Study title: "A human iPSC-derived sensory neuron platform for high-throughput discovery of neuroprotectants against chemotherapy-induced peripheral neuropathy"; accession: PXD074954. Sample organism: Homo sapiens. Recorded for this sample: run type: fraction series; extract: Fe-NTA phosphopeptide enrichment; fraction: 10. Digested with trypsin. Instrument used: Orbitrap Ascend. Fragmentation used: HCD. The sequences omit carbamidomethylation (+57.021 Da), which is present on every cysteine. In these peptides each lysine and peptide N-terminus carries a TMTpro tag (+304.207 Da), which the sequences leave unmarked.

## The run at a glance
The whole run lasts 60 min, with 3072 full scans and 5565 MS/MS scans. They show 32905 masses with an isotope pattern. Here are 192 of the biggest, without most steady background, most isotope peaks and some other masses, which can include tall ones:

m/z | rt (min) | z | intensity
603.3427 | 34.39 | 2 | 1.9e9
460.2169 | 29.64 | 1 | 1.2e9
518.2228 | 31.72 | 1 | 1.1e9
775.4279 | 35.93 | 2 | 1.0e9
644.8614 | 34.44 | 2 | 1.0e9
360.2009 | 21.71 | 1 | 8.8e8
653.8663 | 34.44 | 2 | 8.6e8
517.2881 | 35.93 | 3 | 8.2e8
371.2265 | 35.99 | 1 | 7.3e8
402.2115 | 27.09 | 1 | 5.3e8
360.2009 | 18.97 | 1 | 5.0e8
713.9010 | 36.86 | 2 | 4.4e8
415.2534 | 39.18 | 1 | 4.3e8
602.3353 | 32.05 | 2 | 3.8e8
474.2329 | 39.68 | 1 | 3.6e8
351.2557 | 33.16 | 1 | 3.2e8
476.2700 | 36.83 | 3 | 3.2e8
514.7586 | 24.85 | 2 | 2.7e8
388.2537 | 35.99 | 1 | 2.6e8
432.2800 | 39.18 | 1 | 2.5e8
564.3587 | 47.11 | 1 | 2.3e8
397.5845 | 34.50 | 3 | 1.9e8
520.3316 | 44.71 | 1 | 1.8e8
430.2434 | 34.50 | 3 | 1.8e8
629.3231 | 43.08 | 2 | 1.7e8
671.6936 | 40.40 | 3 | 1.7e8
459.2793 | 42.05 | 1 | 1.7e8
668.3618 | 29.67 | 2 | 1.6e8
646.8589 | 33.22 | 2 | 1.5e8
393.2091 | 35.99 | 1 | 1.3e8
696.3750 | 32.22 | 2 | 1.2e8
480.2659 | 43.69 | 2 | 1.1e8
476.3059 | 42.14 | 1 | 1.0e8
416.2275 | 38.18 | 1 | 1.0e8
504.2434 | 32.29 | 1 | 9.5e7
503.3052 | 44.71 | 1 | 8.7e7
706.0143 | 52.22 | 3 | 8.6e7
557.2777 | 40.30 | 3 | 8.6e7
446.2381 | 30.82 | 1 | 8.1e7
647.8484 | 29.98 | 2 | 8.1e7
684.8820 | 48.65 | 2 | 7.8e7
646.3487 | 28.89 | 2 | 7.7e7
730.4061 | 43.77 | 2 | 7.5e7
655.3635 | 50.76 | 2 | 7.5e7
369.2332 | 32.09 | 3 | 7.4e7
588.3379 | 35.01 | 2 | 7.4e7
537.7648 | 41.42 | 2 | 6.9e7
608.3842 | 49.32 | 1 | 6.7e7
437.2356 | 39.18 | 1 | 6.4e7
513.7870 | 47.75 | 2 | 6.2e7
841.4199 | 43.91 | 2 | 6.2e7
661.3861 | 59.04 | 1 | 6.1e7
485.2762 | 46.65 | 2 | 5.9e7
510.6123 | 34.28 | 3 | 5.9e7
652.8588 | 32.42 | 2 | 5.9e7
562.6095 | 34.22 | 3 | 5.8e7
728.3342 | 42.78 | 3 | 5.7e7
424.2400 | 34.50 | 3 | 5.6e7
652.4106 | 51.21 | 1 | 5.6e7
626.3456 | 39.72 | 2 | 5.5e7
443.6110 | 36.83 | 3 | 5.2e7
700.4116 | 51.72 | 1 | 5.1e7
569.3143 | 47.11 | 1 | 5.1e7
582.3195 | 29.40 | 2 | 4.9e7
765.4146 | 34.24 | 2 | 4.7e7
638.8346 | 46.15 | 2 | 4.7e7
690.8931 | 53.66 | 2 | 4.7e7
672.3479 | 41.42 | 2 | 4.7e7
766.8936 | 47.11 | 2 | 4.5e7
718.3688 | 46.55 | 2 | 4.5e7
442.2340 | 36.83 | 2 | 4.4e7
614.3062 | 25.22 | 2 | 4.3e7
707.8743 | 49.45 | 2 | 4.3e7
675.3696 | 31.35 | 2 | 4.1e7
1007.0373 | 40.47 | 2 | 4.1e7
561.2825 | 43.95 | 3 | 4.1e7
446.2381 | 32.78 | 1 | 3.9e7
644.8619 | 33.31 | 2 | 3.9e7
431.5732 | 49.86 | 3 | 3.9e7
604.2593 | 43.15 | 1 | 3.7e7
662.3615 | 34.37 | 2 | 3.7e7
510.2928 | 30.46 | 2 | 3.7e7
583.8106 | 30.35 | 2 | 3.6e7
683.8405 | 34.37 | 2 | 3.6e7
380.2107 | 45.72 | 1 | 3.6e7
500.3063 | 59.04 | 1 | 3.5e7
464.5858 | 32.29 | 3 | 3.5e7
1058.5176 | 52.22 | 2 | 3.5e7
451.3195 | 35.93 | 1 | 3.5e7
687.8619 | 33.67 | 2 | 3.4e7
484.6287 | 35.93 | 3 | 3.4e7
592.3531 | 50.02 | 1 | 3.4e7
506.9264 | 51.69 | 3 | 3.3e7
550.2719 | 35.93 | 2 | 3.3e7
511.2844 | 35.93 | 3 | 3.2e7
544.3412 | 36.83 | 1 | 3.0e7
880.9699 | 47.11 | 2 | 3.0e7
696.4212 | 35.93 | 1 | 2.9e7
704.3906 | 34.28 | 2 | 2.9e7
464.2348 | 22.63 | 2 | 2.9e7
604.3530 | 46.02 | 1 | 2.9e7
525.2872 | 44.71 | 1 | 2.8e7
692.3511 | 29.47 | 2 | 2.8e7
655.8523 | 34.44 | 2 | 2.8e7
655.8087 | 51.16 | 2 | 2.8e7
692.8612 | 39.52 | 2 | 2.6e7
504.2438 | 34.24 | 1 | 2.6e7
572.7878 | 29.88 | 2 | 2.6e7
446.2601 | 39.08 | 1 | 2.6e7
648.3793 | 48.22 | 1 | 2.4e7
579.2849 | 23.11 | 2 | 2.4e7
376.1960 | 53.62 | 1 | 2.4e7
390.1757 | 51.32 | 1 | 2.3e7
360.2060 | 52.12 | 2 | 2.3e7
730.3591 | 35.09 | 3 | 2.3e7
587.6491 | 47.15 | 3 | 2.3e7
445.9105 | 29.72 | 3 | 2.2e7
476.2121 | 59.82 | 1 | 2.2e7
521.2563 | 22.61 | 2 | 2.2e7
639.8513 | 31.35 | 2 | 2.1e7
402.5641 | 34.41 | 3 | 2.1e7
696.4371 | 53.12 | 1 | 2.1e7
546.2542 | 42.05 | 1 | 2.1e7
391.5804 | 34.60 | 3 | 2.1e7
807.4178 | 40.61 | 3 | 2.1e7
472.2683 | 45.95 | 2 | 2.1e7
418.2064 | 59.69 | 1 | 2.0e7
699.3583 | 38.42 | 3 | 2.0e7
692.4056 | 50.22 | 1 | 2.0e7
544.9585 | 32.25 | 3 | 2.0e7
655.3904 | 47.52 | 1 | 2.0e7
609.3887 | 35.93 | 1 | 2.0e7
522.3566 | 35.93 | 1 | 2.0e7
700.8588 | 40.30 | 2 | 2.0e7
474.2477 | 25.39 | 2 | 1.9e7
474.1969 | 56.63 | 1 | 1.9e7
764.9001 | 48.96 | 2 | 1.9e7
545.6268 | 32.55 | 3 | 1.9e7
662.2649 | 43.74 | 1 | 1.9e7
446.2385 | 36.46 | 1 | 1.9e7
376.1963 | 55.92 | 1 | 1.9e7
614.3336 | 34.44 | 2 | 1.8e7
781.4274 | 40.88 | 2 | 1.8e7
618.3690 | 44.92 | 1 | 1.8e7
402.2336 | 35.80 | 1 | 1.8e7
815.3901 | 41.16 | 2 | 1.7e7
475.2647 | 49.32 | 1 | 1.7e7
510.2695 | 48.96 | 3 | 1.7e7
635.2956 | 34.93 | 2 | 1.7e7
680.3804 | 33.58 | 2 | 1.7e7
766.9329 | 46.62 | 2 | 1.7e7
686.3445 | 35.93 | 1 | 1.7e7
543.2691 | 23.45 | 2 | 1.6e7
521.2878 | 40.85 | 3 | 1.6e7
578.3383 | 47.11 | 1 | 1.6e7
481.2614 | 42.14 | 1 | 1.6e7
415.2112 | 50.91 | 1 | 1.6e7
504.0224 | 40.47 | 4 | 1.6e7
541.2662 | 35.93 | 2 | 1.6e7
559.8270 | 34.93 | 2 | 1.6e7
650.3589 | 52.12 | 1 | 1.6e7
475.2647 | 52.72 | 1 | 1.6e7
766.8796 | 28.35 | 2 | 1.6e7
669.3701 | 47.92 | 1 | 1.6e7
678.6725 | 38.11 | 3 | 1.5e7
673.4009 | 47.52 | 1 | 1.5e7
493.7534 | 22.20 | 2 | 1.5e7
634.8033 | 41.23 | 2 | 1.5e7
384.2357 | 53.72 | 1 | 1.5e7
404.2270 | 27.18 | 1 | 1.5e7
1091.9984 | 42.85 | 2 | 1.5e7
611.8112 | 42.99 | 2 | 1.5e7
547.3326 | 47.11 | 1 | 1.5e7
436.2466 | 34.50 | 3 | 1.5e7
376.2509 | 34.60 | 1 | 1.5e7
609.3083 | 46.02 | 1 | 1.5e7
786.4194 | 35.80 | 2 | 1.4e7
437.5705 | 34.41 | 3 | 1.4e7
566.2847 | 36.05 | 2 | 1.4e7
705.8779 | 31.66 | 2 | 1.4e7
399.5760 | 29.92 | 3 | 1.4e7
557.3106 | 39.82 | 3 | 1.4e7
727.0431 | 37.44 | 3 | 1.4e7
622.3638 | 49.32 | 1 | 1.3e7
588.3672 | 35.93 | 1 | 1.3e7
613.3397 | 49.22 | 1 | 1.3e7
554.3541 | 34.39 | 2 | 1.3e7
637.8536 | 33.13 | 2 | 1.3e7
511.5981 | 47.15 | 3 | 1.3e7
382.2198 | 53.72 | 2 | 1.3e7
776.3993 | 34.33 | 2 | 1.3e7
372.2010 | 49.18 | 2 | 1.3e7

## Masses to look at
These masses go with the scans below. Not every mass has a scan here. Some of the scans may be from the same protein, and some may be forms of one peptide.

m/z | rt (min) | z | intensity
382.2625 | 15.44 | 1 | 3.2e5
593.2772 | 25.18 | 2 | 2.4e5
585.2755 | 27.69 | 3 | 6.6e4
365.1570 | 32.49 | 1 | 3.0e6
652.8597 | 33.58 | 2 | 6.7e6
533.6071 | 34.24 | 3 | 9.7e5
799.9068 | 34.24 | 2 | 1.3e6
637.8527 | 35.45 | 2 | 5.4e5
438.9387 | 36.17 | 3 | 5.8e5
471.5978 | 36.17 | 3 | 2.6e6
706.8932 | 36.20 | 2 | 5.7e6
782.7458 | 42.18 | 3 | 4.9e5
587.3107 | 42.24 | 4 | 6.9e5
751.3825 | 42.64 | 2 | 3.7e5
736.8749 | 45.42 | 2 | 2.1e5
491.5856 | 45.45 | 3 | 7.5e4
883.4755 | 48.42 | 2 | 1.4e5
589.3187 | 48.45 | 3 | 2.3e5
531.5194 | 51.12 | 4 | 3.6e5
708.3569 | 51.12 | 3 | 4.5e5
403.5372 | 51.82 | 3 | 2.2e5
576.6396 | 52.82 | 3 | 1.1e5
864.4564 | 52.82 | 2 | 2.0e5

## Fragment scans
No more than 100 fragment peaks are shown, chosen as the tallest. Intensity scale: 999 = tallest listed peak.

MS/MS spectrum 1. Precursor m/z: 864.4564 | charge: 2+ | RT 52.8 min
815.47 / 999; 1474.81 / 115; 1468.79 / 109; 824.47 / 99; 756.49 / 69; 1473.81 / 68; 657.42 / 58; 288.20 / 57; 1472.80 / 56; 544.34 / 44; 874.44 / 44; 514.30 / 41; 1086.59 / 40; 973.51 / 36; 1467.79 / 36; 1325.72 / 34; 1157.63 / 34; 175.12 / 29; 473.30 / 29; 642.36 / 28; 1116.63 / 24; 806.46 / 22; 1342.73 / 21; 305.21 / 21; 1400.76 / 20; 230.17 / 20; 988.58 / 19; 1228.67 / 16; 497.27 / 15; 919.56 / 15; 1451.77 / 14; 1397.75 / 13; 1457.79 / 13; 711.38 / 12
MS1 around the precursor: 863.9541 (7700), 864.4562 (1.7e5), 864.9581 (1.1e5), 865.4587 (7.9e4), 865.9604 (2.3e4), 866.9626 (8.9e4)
Labelled peaks: 175.12 y1; 288.20 y2; 305.21 intact tag; 473.30 b2; 497.27 y4-NH3; 514.30 y4; 544.34 b3; 642.36 y5; 657.42 b4; 711.38 y6-H3PO4; 756.49 b5; 815.47 precursor-H3PO4++; 874.44 y7-H3PO4; 919.56 b6; 973.51 y8-H3PO4; 988.58 b7-H3PO4; 1086.59 y9-H3PO4; 1116.63 b8-H3PO4; 1157.63 y10-H3PO4; 1228.67 y11-H3PO4; 1342.73 b10-H3PO4
Best hit: PAALVYS(ph)QPEIR
Match probability: 0.99

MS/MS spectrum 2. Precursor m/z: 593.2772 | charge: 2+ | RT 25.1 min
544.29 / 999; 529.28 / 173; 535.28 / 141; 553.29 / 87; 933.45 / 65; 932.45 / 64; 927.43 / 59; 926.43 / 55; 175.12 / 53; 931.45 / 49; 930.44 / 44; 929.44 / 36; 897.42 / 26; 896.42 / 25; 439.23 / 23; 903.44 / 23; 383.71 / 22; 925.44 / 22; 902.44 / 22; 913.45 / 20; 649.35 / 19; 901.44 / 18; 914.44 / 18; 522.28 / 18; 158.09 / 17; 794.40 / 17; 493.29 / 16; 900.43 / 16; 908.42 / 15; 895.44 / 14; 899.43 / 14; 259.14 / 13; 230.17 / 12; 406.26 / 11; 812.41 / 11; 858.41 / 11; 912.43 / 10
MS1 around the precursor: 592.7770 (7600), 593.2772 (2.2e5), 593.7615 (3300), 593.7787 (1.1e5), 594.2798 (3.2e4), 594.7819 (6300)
Labelled peaks: 158.09 y1-NH3; 175.12 y1; 259.14 y2-NH3; 406.26 b1; 439.23 y3; 493.29 b2; 544.29 precursor-H3PO4++; 649.35 b4-H3PO4; 812.41 b5-H3PO4; 913.45 b6-H3PO4
Best hit: TSS(ph)SYTR
Match probability: 0.55
Other contenders: TSSS(ph)YTR (0.40)

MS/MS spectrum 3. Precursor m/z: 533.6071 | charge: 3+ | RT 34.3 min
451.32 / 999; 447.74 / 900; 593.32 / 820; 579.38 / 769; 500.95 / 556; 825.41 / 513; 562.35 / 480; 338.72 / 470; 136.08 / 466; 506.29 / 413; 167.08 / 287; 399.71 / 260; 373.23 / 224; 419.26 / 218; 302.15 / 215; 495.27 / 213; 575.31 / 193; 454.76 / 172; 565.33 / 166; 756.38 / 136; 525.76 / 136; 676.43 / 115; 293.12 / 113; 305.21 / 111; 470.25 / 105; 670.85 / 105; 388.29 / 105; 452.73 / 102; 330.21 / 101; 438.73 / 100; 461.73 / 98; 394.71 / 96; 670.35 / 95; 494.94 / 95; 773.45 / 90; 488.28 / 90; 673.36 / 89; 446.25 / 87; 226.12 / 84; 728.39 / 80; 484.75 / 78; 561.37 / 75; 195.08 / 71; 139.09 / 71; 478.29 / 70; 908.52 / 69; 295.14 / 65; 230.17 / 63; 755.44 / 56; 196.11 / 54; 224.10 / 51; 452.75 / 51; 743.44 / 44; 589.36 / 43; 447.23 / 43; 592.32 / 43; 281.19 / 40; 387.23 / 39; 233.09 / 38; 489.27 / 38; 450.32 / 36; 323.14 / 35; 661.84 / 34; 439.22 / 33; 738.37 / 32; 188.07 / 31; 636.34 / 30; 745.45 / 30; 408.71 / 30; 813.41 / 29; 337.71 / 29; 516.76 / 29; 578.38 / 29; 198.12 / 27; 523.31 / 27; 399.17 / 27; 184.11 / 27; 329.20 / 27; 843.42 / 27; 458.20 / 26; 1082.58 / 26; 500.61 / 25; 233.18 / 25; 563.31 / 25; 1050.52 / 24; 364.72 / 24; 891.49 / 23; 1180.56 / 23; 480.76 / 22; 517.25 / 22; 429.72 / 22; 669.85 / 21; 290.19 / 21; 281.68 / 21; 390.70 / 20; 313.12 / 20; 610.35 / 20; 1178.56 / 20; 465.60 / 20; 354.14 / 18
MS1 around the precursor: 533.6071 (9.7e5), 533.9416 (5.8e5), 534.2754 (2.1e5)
Labelled peaks: 136.08 imm. Y; 198.12 internal PQ-CO; 226.12 internal PQ; 281.68 y2-NH3++; 290.19 y2++; 305.21 intact tag; 330.21 y3-NH3++; 338.72 y3++; 373.23 y4-H3PO4++; 419.26 b1; 451.32 y1; 454.76 y5-H3PO4++; 478.29 a2; 488.28 b2-H2O; 489.27 b2-NH3; 500.95 precursor-H3PO4+++; 506.29 b2; 561.37 y2-H2O; 562.35 y2-NH3; 565.33 a3; 575.31 b3-H2O; 579.38 y2; 593.32 b3; 676.43 y3; 728.39 a4; 738.37 b4-H2O; 745.45 y4-H3PO4; 756.38 b4; 825.41 b5-H3PO4; 908.52 y5-H3PO4; 1050.52 b7-H3PO4; 1082.58 y7-H3PO4; 1180.56 y7
Best hit: NSSYS(ph)PQK
Match probability: 0.99

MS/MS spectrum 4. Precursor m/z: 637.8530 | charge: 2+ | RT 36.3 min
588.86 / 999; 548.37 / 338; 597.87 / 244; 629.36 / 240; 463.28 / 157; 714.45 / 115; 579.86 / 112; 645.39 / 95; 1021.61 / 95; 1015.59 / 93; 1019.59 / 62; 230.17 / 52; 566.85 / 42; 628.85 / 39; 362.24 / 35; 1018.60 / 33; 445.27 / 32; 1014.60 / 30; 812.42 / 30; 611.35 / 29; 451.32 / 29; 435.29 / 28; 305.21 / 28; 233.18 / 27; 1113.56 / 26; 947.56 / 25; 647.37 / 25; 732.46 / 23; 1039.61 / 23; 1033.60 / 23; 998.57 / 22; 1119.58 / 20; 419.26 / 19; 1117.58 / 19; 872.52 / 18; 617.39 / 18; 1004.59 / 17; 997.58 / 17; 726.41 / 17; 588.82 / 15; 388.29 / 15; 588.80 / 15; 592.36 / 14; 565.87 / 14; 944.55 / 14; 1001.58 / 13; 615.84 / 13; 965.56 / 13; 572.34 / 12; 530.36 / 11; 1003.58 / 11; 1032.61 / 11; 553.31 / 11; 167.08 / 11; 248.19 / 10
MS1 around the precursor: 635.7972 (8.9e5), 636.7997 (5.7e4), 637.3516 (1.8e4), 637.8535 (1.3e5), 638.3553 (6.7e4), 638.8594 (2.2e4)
Labelled peaks: nothing assigned
Best hit: unknown

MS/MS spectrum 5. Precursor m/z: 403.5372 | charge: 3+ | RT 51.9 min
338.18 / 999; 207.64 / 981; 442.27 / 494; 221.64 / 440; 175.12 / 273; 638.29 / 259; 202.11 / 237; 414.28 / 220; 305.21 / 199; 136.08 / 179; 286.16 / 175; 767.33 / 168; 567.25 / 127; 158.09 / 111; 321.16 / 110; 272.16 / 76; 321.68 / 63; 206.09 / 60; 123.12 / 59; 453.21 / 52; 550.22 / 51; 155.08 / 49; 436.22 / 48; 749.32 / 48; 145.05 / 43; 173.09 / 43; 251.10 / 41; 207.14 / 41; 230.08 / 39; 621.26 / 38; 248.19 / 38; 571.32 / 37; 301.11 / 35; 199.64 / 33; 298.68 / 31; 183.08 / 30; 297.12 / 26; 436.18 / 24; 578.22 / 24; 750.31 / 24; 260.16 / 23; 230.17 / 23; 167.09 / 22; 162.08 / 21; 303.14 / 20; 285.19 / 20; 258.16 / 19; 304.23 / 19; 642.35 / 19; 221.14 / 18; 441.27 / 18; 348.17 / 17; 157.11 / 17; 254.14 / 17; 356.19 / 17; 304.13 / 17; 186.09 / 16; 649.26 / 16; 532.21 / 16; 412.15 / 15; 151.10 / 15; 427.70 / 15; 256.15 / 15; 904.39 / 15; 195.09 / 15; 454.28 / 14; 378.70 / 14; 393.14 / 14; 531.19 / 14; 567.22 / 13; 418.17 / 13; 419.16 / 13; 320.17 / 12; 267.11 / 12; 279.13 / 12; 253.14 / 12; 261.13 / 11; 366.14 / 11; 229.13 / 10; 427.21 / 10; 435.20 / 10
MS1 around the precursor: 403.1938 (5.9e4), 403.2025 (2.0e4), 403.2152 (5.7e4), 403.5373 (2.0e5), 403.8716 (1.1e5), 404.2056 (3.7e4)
Labelled peaks: 136.08 imm. Y; 157.11 y1-H2O; 158.09 y1-NH3; 175.12 y1; 186.09 internal AN; 221.64 b1++; 230.08 internal ND; 286.16 b2++; 301.11 internal AND; 305.21 intact tag; 320.17 y2-H2O; 321.16 y2-NH3; 321.68 b3++; 338.18 y2; 378.70 b4++; 393.14 internal NDY; 414.28 a1; 427.21 b5-H2O++; 427.70 b5-NH3++; 435.20 y3-H2O; 436.18 y3-NH3; 436.22 b5++; 442.27 b1; 453.21 y3; 550.22 y4-NH3; 567.25 y4; 571.32 b2; 621.26 y5-NH3; 638.29 y5; 642.35 b3; 749.32 y6-H2O; 767.33 y6
Best hit: HEANDYR
Match probability: 0.99

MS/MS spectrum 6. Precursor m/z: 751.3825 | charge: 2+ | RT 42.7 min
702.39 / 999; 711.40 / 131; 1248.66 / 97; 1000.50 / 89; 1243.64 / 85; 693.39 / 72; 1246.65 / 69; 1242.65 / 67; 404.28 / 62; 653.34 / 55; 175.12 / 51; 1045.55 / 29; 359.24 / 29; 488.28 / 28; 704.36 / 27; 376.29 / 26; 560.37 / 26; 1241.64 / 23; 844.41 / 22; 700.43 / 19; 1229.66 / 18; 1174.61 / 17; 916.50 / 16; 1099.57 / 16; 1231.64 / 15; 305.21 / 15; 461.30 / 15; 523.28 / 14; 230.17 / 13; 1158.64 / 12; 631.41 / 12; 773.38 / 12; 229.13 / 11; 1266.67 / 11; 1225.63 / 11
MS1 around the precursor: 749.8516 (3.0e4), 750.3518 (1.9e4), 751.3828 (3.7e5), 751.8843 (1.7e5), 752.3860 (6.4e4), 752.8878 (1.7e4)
Labelled peaks: 175.12 y1; 229.13 y2-NH3; 305.21 intact tag; 359.24 y3; 376.29 a1; 404.28 b1; 461.30 b2; 488.28 y4; 560.37 b3; 631.41 b4; 700.43 b5-H3PO4; 702.39 precursor-H3PO4++; 704.36 y6; 773.38 y7-H3PO4; 844.41 y8-H3PO4; 916.50 b7-H3PO4; 1000.50 y10-H3PO4; 1045.55 b8-H3PO4; 1158.64 b9-H3PO4; 1229.66 b10-H3PO4
Best hit: VGVAS(ph)SEELAR
Match probability: 0.98

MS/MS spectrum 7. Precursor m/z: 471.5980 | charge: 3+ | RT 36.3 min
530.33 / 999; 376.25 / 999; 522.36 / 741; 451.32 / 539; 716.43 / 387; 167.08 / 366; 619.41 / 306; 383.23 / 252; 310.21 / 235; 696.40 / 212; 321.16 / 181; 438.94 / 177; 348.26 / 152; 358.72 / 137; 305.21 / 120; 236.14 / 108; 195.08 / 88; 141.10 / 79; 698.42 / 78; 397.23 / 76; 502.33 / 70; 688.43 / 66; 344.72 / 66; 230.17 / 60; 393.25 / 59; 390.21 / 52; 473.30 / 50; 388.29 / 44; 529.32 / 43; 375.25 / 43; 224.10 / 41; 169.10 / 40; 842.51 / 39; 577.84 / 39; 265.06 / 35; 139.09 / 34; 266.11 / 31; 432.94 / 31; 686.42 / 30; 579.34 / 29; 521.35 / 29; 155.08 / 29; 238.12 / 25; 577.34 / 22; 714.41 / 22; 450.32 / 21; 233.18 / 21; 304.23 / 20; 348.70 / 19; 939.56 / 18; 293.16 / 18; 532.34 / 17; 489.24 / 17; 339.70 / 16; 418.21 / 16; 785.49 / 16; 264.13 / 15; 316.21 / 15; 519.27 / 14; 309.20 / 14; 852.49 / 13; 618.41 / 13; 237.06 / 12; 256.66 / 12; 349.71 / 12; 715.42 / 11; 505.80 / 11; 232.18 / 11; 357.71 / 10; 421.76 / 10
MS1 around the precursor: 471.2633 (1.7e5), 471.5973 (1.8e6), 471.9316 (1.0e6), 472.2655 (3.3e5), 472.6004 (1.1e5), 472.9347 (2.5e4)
Labelled peaks: 141.10 internal PA-CO; 155.08 internal PG; 169.10 internal PA; 237.06 internal PS(ph)-CO; 265.06 internal PS(ph); 305.21 intact tag; 310.21 y3++; 344.72 y4-H3PO4++; 348.26 a1; 376.25 b1; 393.25 y5-H3PO4++; 421.76 y6-H3PO4++; 438.94 precursor-H3PO4+++; 451.32 y1; 473.30 b2; 502.33 a3; 519.27 y7++; 522.36 y2; 530.33 b3; 619.41 y3; 688.43 y4-H3PO4; 696.40 b5-H3PO4; 785.49 y5-H3PO4; 842.51 y6-H3PO4; 939.56 y7-H3PO4
Best hit: APGPS(ph)PAK
Match probability: 0.99

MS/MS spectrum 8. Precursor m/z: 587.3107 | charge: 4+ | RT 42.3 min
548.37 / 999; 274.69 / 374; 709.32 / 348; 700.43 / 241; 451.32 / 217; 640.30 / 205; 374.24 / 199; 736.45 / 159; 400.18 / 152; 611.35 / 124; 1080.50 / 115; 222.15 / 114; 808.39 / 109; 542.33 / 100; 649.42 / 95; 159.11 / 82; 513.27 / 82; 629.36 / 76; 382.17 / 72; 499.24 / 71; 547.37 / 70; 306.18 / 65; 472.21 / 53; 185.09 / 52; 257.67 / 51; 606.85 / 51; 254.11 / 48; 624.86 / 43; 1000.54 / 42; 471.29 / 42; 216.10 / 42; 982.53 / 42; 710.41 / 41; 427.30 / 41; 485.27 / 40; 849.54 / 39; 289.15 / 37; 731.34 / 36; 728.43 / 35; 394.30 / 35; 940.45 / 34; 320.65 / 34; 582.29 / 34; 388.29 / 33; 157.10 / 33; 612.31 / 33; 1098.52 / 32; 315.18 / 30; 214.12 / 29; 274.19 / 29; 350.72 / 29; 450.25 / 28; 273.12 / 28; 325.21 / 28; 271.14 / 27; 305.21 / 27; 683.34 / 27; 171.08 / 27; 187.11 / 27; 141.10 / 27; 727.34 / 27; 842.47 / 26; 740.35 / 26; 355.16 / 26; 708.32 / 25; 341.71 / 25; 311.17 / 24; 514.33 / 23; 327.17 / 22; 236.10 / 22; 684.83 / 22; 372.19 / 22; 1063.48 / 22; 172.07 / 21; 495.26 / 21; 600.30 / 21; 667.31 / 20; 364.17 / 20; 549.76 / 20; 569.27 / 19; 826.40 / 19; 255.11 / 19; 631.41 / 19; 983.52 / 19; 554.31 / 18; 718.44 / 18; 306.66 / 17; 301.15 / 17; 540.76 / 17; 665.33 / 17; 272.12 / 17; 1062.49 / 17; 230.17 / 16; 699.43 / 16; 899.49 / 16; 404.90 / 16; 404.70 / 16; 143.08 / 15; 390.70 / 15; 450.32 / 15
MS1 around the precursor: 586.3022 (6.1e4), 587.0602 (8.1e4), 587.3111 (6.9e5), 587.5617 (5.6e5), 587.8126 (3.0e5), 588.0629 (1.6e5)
Labelled peaks: 157.10 internal PS-CO; 159.11 internal SV-CO; 172.07 internal NG; 185.09 internal PS; 187.11 internal SV; 214.12 internal VN; 216.10 internal SQ; 254.11 internal PSS-H2O; 255.11 internal NGT-H2O; 271.14 internal VNG; 272.12 internal PSS; 273.12 internal NGT; 274.69 y2++; 301.15 internal SVN; 305.21 intact tag; 325.21 y3++; 372.19 internal ASVN; 400.18 internal PSSQ; 451.32 y1; 471.29 b2-H3PO4; 472.21 b1; 513.27 internal PSSQL; 542.33 b3-H3PO4; 548.37 y2; 569.27 b2; 600.30 internal PSSQLS; 612.31 a3; 624.86 y9++; 629.36 b4-H3PO4; 631.41 y3-H2O; 640.30 b3; 649.42 y3; 709.32 b4-H2O; 718.44 y4-H2O; 727.34 b4; 728.43 b5-H3PO4; 736.45 y4; 808.39 b5-H2O; 826.40 b5; 842.47 b6-H3PO4; 849.54 y5; 899.49 b7-H3PO4; 940.45 b6; 1000.54 b8-H3PO4; 1080.50 b8-H2O; 1098.52 b8
Best hit: S(ph)PASVNGTPSSQLSTPK
Match probability: 0.99

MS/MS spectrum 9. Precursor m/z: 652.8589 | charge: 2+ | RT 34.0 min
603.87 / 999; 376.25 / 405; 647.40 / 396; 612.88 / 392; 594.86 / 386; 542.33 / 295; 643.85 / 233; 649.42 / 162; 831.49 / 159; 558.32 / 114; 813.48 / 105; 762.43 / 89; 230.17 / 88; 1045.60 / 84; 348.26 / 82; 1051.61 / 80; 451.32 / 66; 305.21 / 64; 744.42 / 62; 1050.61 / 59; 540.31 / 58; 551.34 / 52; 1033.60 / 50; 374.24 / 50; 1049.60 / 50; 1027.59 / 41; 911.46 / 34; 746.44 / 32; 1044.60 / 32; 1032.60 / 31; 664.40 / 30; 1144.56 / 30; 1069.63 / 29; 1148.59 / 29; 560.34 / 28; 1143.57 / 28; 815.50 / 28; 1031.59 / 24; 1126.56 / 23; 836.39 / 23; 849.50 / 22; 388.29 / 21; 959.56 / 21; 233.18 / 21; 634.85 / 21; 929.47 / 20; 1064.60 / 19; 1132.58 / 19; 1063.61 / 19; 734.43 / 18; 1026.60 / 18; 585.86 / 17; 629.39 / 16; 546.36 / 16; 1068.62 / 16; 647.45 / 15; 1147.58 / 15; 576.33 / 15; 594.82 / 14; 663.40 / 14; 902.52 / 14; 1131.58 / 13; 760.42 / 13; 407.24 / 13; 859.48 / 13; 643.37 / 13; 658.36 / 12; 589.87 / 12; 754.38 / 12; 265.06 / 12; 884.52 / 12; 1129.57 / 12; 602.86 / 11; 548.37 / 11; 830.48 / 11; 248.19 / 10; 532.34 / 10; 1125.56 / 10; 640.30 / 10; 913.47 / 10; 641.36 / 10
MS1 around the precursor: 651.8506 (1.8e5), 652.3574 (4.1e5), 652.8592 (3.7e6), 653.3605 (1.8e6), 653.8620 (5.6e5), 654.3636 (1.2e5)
Labelled peaks: nothing assigned
Best hit: unidentified

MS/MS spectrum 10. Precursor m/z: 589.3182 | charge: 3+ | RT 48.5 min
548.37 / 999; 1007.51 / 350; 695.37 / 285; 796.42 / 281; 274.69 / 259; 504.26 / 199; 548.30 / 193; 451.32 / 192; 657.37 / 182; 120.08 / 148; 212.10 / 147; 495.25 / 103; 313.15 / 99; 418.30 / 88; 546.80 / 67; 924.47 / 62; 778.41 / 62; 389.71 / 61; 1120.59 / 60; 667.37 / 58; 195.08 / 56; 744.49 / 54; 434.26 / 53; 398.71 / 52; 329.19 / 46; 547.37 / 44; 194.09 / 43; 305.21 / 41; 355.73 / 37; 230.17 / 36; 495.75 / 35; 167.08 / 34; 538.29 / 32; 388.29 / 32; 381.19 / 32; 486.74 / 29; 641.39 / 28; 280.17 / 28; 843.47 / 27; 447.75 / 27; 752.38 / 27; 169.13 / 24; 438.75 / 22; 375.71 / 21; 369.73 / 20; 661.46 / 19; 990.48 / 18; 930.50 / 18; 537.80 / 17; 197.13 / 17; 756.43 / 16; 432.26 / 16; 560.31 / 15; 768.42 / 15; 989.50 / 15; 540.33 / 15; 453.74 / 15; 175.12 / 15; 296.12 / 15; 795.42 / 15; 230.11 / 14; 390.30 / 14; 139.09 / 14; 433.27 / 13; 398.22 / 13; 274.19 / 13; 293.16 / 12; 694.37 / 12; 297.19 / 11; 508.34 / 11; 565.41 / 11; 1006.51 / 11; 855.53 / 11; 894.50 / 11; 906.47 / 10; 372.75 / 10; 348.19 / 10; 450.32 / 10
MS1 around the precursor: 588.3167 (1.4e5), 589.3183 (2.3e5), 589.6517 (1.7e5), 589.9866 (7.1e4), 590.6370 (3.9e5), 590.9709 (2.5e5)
Labelled peaks: 120.08 imm. F; 212.10 internal TQ-H2O; 230.11 internal TQ; 274.69 y2++; 305.21 intact tag; 372.75 y4-H3PO4++; 434.26 b1; 451.32 y1; 548.30 b2; 548.37 y2; 661.46 y3; 667.37 a3; 695.37 b3; 744.49 y4-H3PO4; 768.42 a4; 778.41 b4-H2O; 796.42 b4; 906.47 b5-H2O; 924.47 b5; 1007.51 b6-H3PO4; 1120.59 b7-H3PO4
Best hit: ENFTQT(ph)LPK
Match probability: 0.99

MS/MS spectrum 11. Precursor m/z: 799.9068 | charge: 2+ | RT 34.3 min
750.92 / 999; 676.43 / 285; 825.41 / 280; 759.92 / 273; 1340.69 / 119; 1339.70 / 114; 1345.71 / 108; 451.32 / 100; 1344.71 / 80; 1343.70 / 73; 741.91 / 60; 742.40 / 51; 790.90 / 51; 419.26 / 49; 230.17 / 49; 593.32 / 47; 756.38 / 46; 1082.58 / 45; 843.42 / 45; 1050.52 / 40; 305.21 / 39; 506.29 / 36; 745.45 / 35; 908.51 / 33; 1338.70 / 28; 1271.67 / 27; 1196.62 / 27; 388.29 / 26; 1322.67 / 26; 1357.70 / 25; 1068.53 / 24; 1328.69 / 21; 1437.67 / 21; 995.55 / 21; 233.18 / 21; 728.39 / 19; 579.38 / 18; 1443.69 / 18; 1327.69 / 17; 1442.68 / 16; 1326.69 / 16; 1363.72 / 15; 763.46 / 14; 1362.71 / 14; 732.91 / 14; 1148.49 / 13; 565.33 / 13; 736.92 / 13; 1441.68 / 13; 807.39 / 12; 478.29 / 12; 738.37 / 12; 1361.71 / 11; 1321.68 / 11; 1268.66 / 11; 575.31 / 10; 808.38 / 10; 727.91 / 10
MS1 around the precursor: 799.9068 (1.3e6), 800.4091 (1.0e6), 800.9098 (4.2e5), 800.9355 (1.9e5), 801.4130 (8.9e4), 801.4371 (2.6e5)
Same neutral mass as scan 3, in a different charge state and at about the same time. Recurring here: scan 3's b1, b2, b3, b4, y1, y2 and y3.
Labelled peaks: 305.21 intact tag; 419.26 b1; 451.32 y1; 478.29 a2; 506.29 b2; 565.33 a3; 575.31 b3-H2O; 579.38 y2; 593.32 b3; 676.43 y3; 728.39 a4; 738.37 b4-H2O; 745.45 y4-H3PO4; 750.92 precursor-H3PO4++; 756.38 b4; 790.90 precursor-H2O++; 825.41 b5-H3PO4; 908.51 y5-H3PO4; 995.55 y6-H3PO4; 1050.52 b7-H3PO4; 1082.58 y7-H3PO4; 1148.49 b7
Best hit: NSSYS(ph)PQK
Match probability: 0.99

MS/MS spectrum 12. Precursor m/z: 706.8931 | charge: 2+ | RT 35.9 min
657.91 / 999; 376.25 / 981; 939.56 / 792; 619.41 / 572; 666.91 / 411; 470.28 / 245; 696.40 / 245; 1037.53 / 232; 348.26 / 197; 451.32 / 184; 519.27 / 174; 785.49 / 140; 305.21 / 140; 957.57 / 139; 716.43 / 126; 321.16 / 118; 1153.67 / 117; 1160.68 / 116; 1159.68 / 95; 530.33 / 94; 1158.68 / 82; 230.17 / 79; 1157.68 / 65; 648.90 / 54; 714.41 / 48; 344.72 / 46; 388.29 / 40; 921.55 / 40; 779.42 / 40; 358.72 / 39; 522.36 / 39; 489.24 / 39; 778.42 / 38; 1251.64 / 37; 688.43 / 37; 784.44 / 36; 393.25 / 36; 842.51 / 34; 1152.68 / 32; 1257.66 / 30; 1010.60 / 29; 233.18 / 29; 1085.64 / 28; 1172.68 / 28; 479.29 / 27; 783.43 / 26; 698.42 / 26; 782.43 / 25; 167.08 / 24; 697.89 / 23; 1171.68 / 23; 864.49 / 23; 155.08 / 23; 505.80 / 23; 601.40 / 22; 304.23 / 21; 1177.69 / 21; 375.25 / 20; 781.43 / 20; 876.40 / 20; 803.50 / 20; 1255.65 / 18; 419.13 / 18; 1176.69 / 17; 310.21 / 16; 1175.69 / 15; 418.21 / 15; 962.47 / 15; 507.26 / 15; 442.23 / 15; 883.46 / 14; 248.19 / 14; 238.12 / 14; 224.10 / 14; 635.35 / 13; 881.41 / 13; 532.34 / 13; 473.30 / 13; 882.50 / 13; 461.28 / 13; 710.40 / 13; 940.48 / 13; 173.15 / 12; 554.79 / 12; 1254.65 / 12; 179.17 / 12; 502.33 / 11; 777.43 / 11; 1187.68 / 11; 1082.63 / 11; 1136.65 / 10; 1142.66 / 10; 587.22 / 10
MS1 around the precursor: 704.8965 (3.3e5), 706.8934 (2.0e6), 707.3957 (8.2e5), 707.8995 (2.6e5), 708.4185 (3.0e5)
The same neutral mass as scan 7, at another charge and at about the same time. The peaks in common include that scan's b1, b2, b3, y1, y2, y3 and y7++.
Labelled peaks: 155.08 internal PG; 305.21 intact tag; 344.72 y4-H3PO4++; 348.26 a1; 376.25 b1; 393.25 y5-H3PO4++; 419.13 internal PGPS(ph); 442.23 y5++; 451.32 y1; 470.28 y7-H3PO4++; 473.30 b2; 502.33 a3; 519.27 y7++; 522.36 y2; 530.33 b3; 587.22 internal PGPS(ph)PA; 601.40 y3-H2O; 619.41 y3; 657.91 precursor-H3PO4++; 688.43 y4-H3PO4; 696.40 b5-H3PO4; 697.89 precursor-H2O++; 785.49 y5-H3PO4; 842.51 y6-H3PO4; 864.49 b7-H3PO4; 883.46 y5; 939.56 y7-H3PO4; 940.48 y6; 962.47 b7; 1037.53 y7
Best hit: APGPS(ph)PAK
Match probability: 0.99

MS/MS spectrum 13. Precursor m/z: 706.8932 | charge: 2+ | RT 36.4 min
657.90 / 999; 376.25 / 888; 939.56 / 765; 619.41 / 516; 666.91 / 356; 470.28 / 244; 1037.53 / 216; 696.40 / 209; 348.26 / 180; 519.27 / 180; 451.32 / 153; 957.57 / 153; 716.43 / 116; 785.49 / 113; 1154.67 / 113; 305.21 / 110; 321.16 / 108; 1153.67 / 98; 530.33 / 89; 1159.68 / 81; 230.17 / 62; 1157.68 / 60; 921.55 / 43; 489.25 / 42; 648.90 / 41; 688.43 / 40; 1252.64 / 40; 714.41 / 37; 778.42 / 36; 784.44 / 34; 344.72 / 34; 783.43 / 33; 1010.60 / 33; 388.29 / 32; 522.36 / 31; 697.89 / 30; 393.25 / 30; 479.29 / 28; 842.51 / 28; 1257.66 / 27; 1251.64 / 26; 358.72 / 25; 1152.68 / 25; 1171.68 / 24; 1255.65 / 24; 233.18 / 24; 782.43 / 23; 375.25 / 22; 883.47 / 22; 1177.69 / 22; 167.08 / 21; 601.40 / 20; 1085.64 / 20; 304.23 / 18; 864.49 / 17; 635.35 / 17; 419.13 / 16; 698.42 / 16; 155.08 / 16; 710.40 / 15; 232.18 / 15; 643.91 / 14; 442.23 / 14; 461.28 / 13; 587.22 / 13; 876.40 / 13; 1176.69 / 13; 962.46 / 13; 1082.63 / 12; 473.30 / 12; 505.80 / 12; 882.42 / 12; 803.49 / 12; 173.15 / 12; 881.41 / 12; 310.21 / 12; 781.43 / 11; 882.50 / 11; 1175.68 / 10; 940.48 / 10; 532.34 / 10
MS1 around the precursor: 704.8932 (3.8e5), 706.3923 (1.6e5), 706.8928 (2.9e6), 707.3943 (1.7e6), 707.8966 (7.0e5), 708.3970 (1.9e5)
The same precursor as scan 12. The peaks in common include scan 12's y1, y2, y3, y5, y5++, y6, y7 and y7++.
Labelled peaks: 155.08 internal PG; 305.21 intact tag; 344.72 y4-H3PO4++; 348.26 a1; 376.25 b1; 393.25 y5-H3PO4++; 419.13 internal PGPS(ph); 442.23 y5++; 451.32 y1; 470.28 y7-H3PO4++; 473.30 b2; 519.27 y7++; 522.36 y2; 530.33 b3; 587.22 internal PGPS(ph)PA; 601.40 y3-H2O; 619.41 y3; 657.90 precursor-H3PO4++; 688.43 y4-H3PO4; 696.40 b5-H3PO4; 697.89 precursor-H2O++; 785.49 y5-H3PO4; 842.51 y6-H3PO4; 864.49 b7-H3PO4; 883.47 y5; 939.56 y7-H3PO4; 940.48 y6; 962.46 b7; 1037.53 y7
Best hit: APGPS(ph)PAK
Match probability: 0.99

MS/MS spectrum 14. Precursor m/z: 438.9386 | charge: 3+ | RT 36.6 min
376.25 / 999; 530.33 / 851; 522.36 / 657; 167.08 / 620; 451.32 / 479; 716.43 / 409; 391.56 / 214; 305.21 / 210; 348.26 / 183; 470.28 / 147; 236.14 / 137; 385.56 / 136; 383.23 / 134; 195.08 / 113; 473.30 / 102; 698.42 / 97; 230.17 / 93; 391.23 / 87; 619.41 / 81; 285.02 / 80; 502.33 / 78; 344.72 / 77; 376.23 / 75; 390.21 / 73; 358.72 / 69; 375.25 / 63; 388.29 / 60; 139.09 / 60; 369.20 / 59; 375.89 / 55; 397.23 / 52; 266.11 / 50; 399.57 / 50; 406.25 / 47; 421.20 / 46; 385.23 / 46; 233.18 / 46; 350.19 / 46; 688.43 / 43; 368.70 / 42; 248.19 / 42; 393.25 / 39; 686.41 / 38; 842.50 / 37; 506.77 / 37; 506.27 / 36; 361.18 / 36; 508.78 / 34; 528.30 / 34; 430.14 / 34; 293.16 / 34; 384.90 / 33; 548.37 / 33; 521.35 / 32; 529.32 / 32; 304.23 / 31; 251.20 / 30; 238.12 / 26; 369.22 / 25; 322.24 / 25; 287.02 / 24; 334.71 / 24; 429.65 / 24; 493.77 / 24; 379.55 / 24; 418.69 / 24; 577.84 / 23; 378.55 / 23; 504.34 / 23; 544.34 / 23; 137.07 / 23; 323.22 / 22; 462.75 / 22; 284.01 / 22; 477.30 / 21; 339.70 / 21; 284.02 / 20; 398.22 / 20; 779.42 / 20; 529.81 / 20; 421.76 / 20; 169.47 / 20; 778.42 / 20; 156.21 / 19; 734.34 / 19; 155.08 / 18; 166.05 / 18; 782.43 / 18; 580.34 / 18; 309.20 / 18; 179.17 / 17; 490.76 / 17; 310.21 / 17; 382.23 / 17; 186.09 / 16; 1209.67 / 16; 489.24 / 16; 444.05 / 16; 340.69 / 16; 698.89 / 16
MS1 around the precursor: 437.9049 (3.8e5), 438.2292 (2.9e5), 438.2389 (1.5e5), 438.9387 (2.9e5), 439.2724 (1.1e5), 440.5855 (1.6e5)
Against scan 12, the neutral mass is about 97.98 Da lighter. The peaks in common include that scan's b1, b2, b3, y1, y2 and y3. Shifted by that mass, divided by the ion's charge: scan 12's y5++ to 393.25, y6 to 842.50, y7++ to 470.28.
Labelled peaks: 139.09 internal PS(-h2o)-CO; 155.08 internal PG; 167.08 internal PS(-h2o); 238.12 internal S(-h2o)PA; 305.21 intact tag; 310.21 y3++; 344.72 y4++; 348.26 a1; 376.25 b1; 393.25 y5++; 421.76 y6++; 451.32 y1; 470.28 y7++; 473.30 b2; 489.24 internal PGPS(-h2o)PA; 502.33 a3; 504.34 y2-H2O; 522.36 y2; 530.33 b3; 619.41 y3; 688.43 y4; 842.50 y6
Best hit: APGPS(-h2o)PAK
Match probability: 0.90

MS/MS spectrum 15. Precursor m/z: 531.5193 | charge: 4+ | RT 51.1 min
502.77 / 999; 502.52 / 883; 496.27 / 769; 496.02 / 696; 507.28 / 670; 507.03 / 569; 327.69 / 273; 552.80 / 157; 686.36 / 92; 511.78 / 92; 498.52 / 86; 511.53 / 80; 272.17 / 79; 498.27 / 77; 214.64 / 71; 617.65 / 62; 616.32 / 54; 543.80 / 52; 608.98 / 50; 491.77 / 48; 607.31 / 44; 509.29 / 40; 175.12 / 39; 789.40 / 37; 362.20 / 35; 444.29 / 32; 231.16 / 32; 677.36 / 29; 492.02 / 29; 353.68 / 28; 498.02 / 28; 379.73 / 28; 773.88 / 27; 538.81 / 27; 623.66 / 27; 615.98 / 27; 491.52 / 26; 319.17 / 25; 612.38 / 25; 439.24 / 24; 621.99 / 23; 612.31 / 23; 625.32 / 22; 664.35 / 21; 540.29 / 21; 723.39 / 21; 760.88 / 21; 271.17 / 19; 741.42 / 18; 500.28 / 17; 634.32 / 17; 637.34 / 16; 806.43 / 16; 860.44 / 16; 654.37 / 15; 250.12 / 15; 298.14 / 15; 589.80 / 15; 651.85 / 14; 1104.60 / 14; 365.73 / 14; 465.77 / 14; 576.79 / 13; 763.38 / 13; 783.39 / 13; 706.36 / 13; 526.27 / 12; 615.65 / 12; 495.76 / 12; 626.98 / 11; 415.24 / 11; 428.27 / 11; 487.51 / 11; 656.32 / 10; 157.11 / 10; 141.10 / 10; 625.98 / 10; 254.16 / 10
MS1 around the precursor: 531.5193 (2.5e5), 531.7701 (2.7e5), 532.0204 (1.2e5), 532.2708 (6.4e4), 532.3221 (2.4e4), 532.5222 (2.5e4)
Labelled peaks: 157.11 y1-H2O; 175.12 y1; 214.64 y3++; 231.16 b1++; 254.16 y2-H2O; 271.17 b2-NH3++; 272.17 y2; 298.14 internal PAE; 319.17 y5-NH3++; 327.69 y5++; 362.20 y6-H3PO4++; 379.73 b4++; 415.24 b5++; 428.27 y3; 465.77 b6++; 500.28 b7-H2O++; 507.03 precursor-H3PO4++++; 507.28 precursor-H3PO4++++ isotope; 509.29 b7++; 540.29 y4-NH3; 543.80 b8-H2O++; 552.80 b8++; 612.38 b3-NH3; 634.32 y12-H3PO4++; 637.34 y5-NH3; 651.85 b10++; 654.37 y5; 686.36 b11-H3PO4++; 723.39 y6-H3PO4; 741.42 b4-NH3; 1104.60 b8
Best hit: RPAEATSSPTS(ph)PERPR
Match probability: 0.99

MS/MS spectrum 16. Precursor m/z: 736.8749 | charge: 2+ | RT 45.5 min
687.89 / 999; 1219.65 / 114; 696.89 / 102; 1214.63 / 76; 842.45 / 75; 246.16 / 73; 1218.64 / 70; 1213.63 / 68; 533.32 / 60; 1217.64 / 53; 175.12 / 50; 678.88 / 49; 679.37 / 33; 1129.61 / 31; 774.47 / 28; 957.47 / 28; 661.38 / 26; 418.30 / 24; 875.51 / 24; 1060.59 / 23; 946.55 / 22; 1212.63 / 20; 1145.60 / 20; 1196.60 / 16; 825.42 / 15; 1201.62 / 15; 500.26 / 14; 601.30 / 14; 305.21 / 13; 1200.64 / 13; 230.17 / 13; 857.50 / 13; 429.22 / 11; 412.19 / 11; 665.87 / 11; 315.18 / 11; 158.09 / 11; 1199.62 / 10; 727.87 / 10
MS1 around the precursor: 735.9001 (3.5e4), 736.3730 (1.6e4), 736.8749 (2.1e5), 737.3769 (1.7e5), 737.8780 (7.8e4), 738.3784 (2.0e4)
Labelled peaks: 158.09 y1-NH3; 175.12 y1; 246.16 y2; 305.21 intact tag; 315.18 y3-H3PO4; 418.30 b1; 429.22 y4-H3PO4; 500.26 y5-H3PO4; 533.32 b2; 601.30 y6-H3PO4; 661.38 b3; 687.89 precursor-H3PO4++; 727.87 precursor-H2O++; 774.47 b4; 842.45 y8-H3PO4; 857.50 b5-H2O; 875.51 b5; 946.55 b6; 957.47 y9-H3PO4; 1060.59 b7; 1129.61 b8-H3PO4
Best hit: LDQLTANS(ph)AR
Match probability: 0.99

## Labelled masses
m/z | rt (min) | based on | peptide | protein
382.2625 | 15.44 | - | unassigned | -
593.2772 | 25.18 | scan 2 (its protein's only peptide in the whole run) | TSS(ph)SYTR (site uncertain) | PPP1R12A (rests on one peptide)
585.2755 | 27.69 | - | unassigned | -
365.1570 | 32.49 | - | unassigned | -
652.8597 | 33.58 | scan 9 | unassigned | -
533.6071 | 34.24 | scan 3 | NSSYS(ph)PQK | FAM171B
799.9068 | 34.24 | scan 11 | NSSYS(ph)PQK | FAM171B
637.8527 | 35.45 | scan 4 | unassigned | -
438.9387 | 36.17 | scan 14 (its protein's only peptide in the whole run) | APGPS(-h2o)PAK | USP42 (rests on one peptide)
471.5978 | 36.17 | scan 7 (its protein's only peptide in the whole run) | APGPS(ph)PAK | USP42 (rests on one peptide)
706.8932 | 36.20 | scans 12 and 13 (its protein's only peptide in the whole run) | APGPS(ph)PAK | USP42 (rests on one peptide)
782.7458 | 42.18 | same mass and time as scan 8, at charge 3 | S(ph)PASVNGTPSSQLSTPK | DCLK2
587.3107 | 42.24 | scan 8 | S(ph)PASVNGTPSSQLSTPK | DCLK2
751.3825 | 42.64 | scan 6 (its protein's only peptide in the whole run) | VGVAS(ph)SEELAR | SNAP29 (rests on one peptide)
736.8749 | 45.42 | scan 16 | LDQLTANS(ph)AR | GFAP
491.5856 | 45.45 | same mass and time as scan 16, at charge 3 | LDQLTANS(ph)AR | GFAP
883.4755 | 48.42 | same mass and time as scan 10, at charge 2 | ENFTQT(ph)LPK | FAM171B
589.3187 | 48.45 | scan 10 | ENFTQT(ph)LPK | FAM171B
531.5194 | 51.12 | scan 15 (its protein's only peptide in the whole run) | RPAEATSSPTS(ph)PERPR | MMTAG2 (rests on one peptide)
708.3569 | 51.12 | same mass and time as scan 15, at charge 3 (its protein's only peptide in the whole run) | RPAEATSSPTS(ph)PERPR | MMTAG2 (rests on one peptide)
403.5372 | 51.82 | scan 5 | HEANDYR | GFAP
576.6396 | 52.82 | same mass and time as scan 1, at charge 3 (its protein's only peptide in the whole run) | PAALVYS(ph)QPEIR | PTPN21 (rests on one peptide)
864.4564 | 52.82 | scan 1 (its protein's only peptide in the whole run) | PAALVYS(ph)QPEIR | PTPN21 (rests on one peptide)

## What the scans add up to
- Scans 3, 10 and 11: 2 peptides of Protein FAM171B (FAM171B, Q6P995). These scans cover residues 432-439 and 580-588 of its 826 residues.
- Scans 5 and 16: 2 peptides of Glial fibrillary acidic protein (GFAP, P14136). These scans cover residues 127-136 and 280-286 of its 432 residues.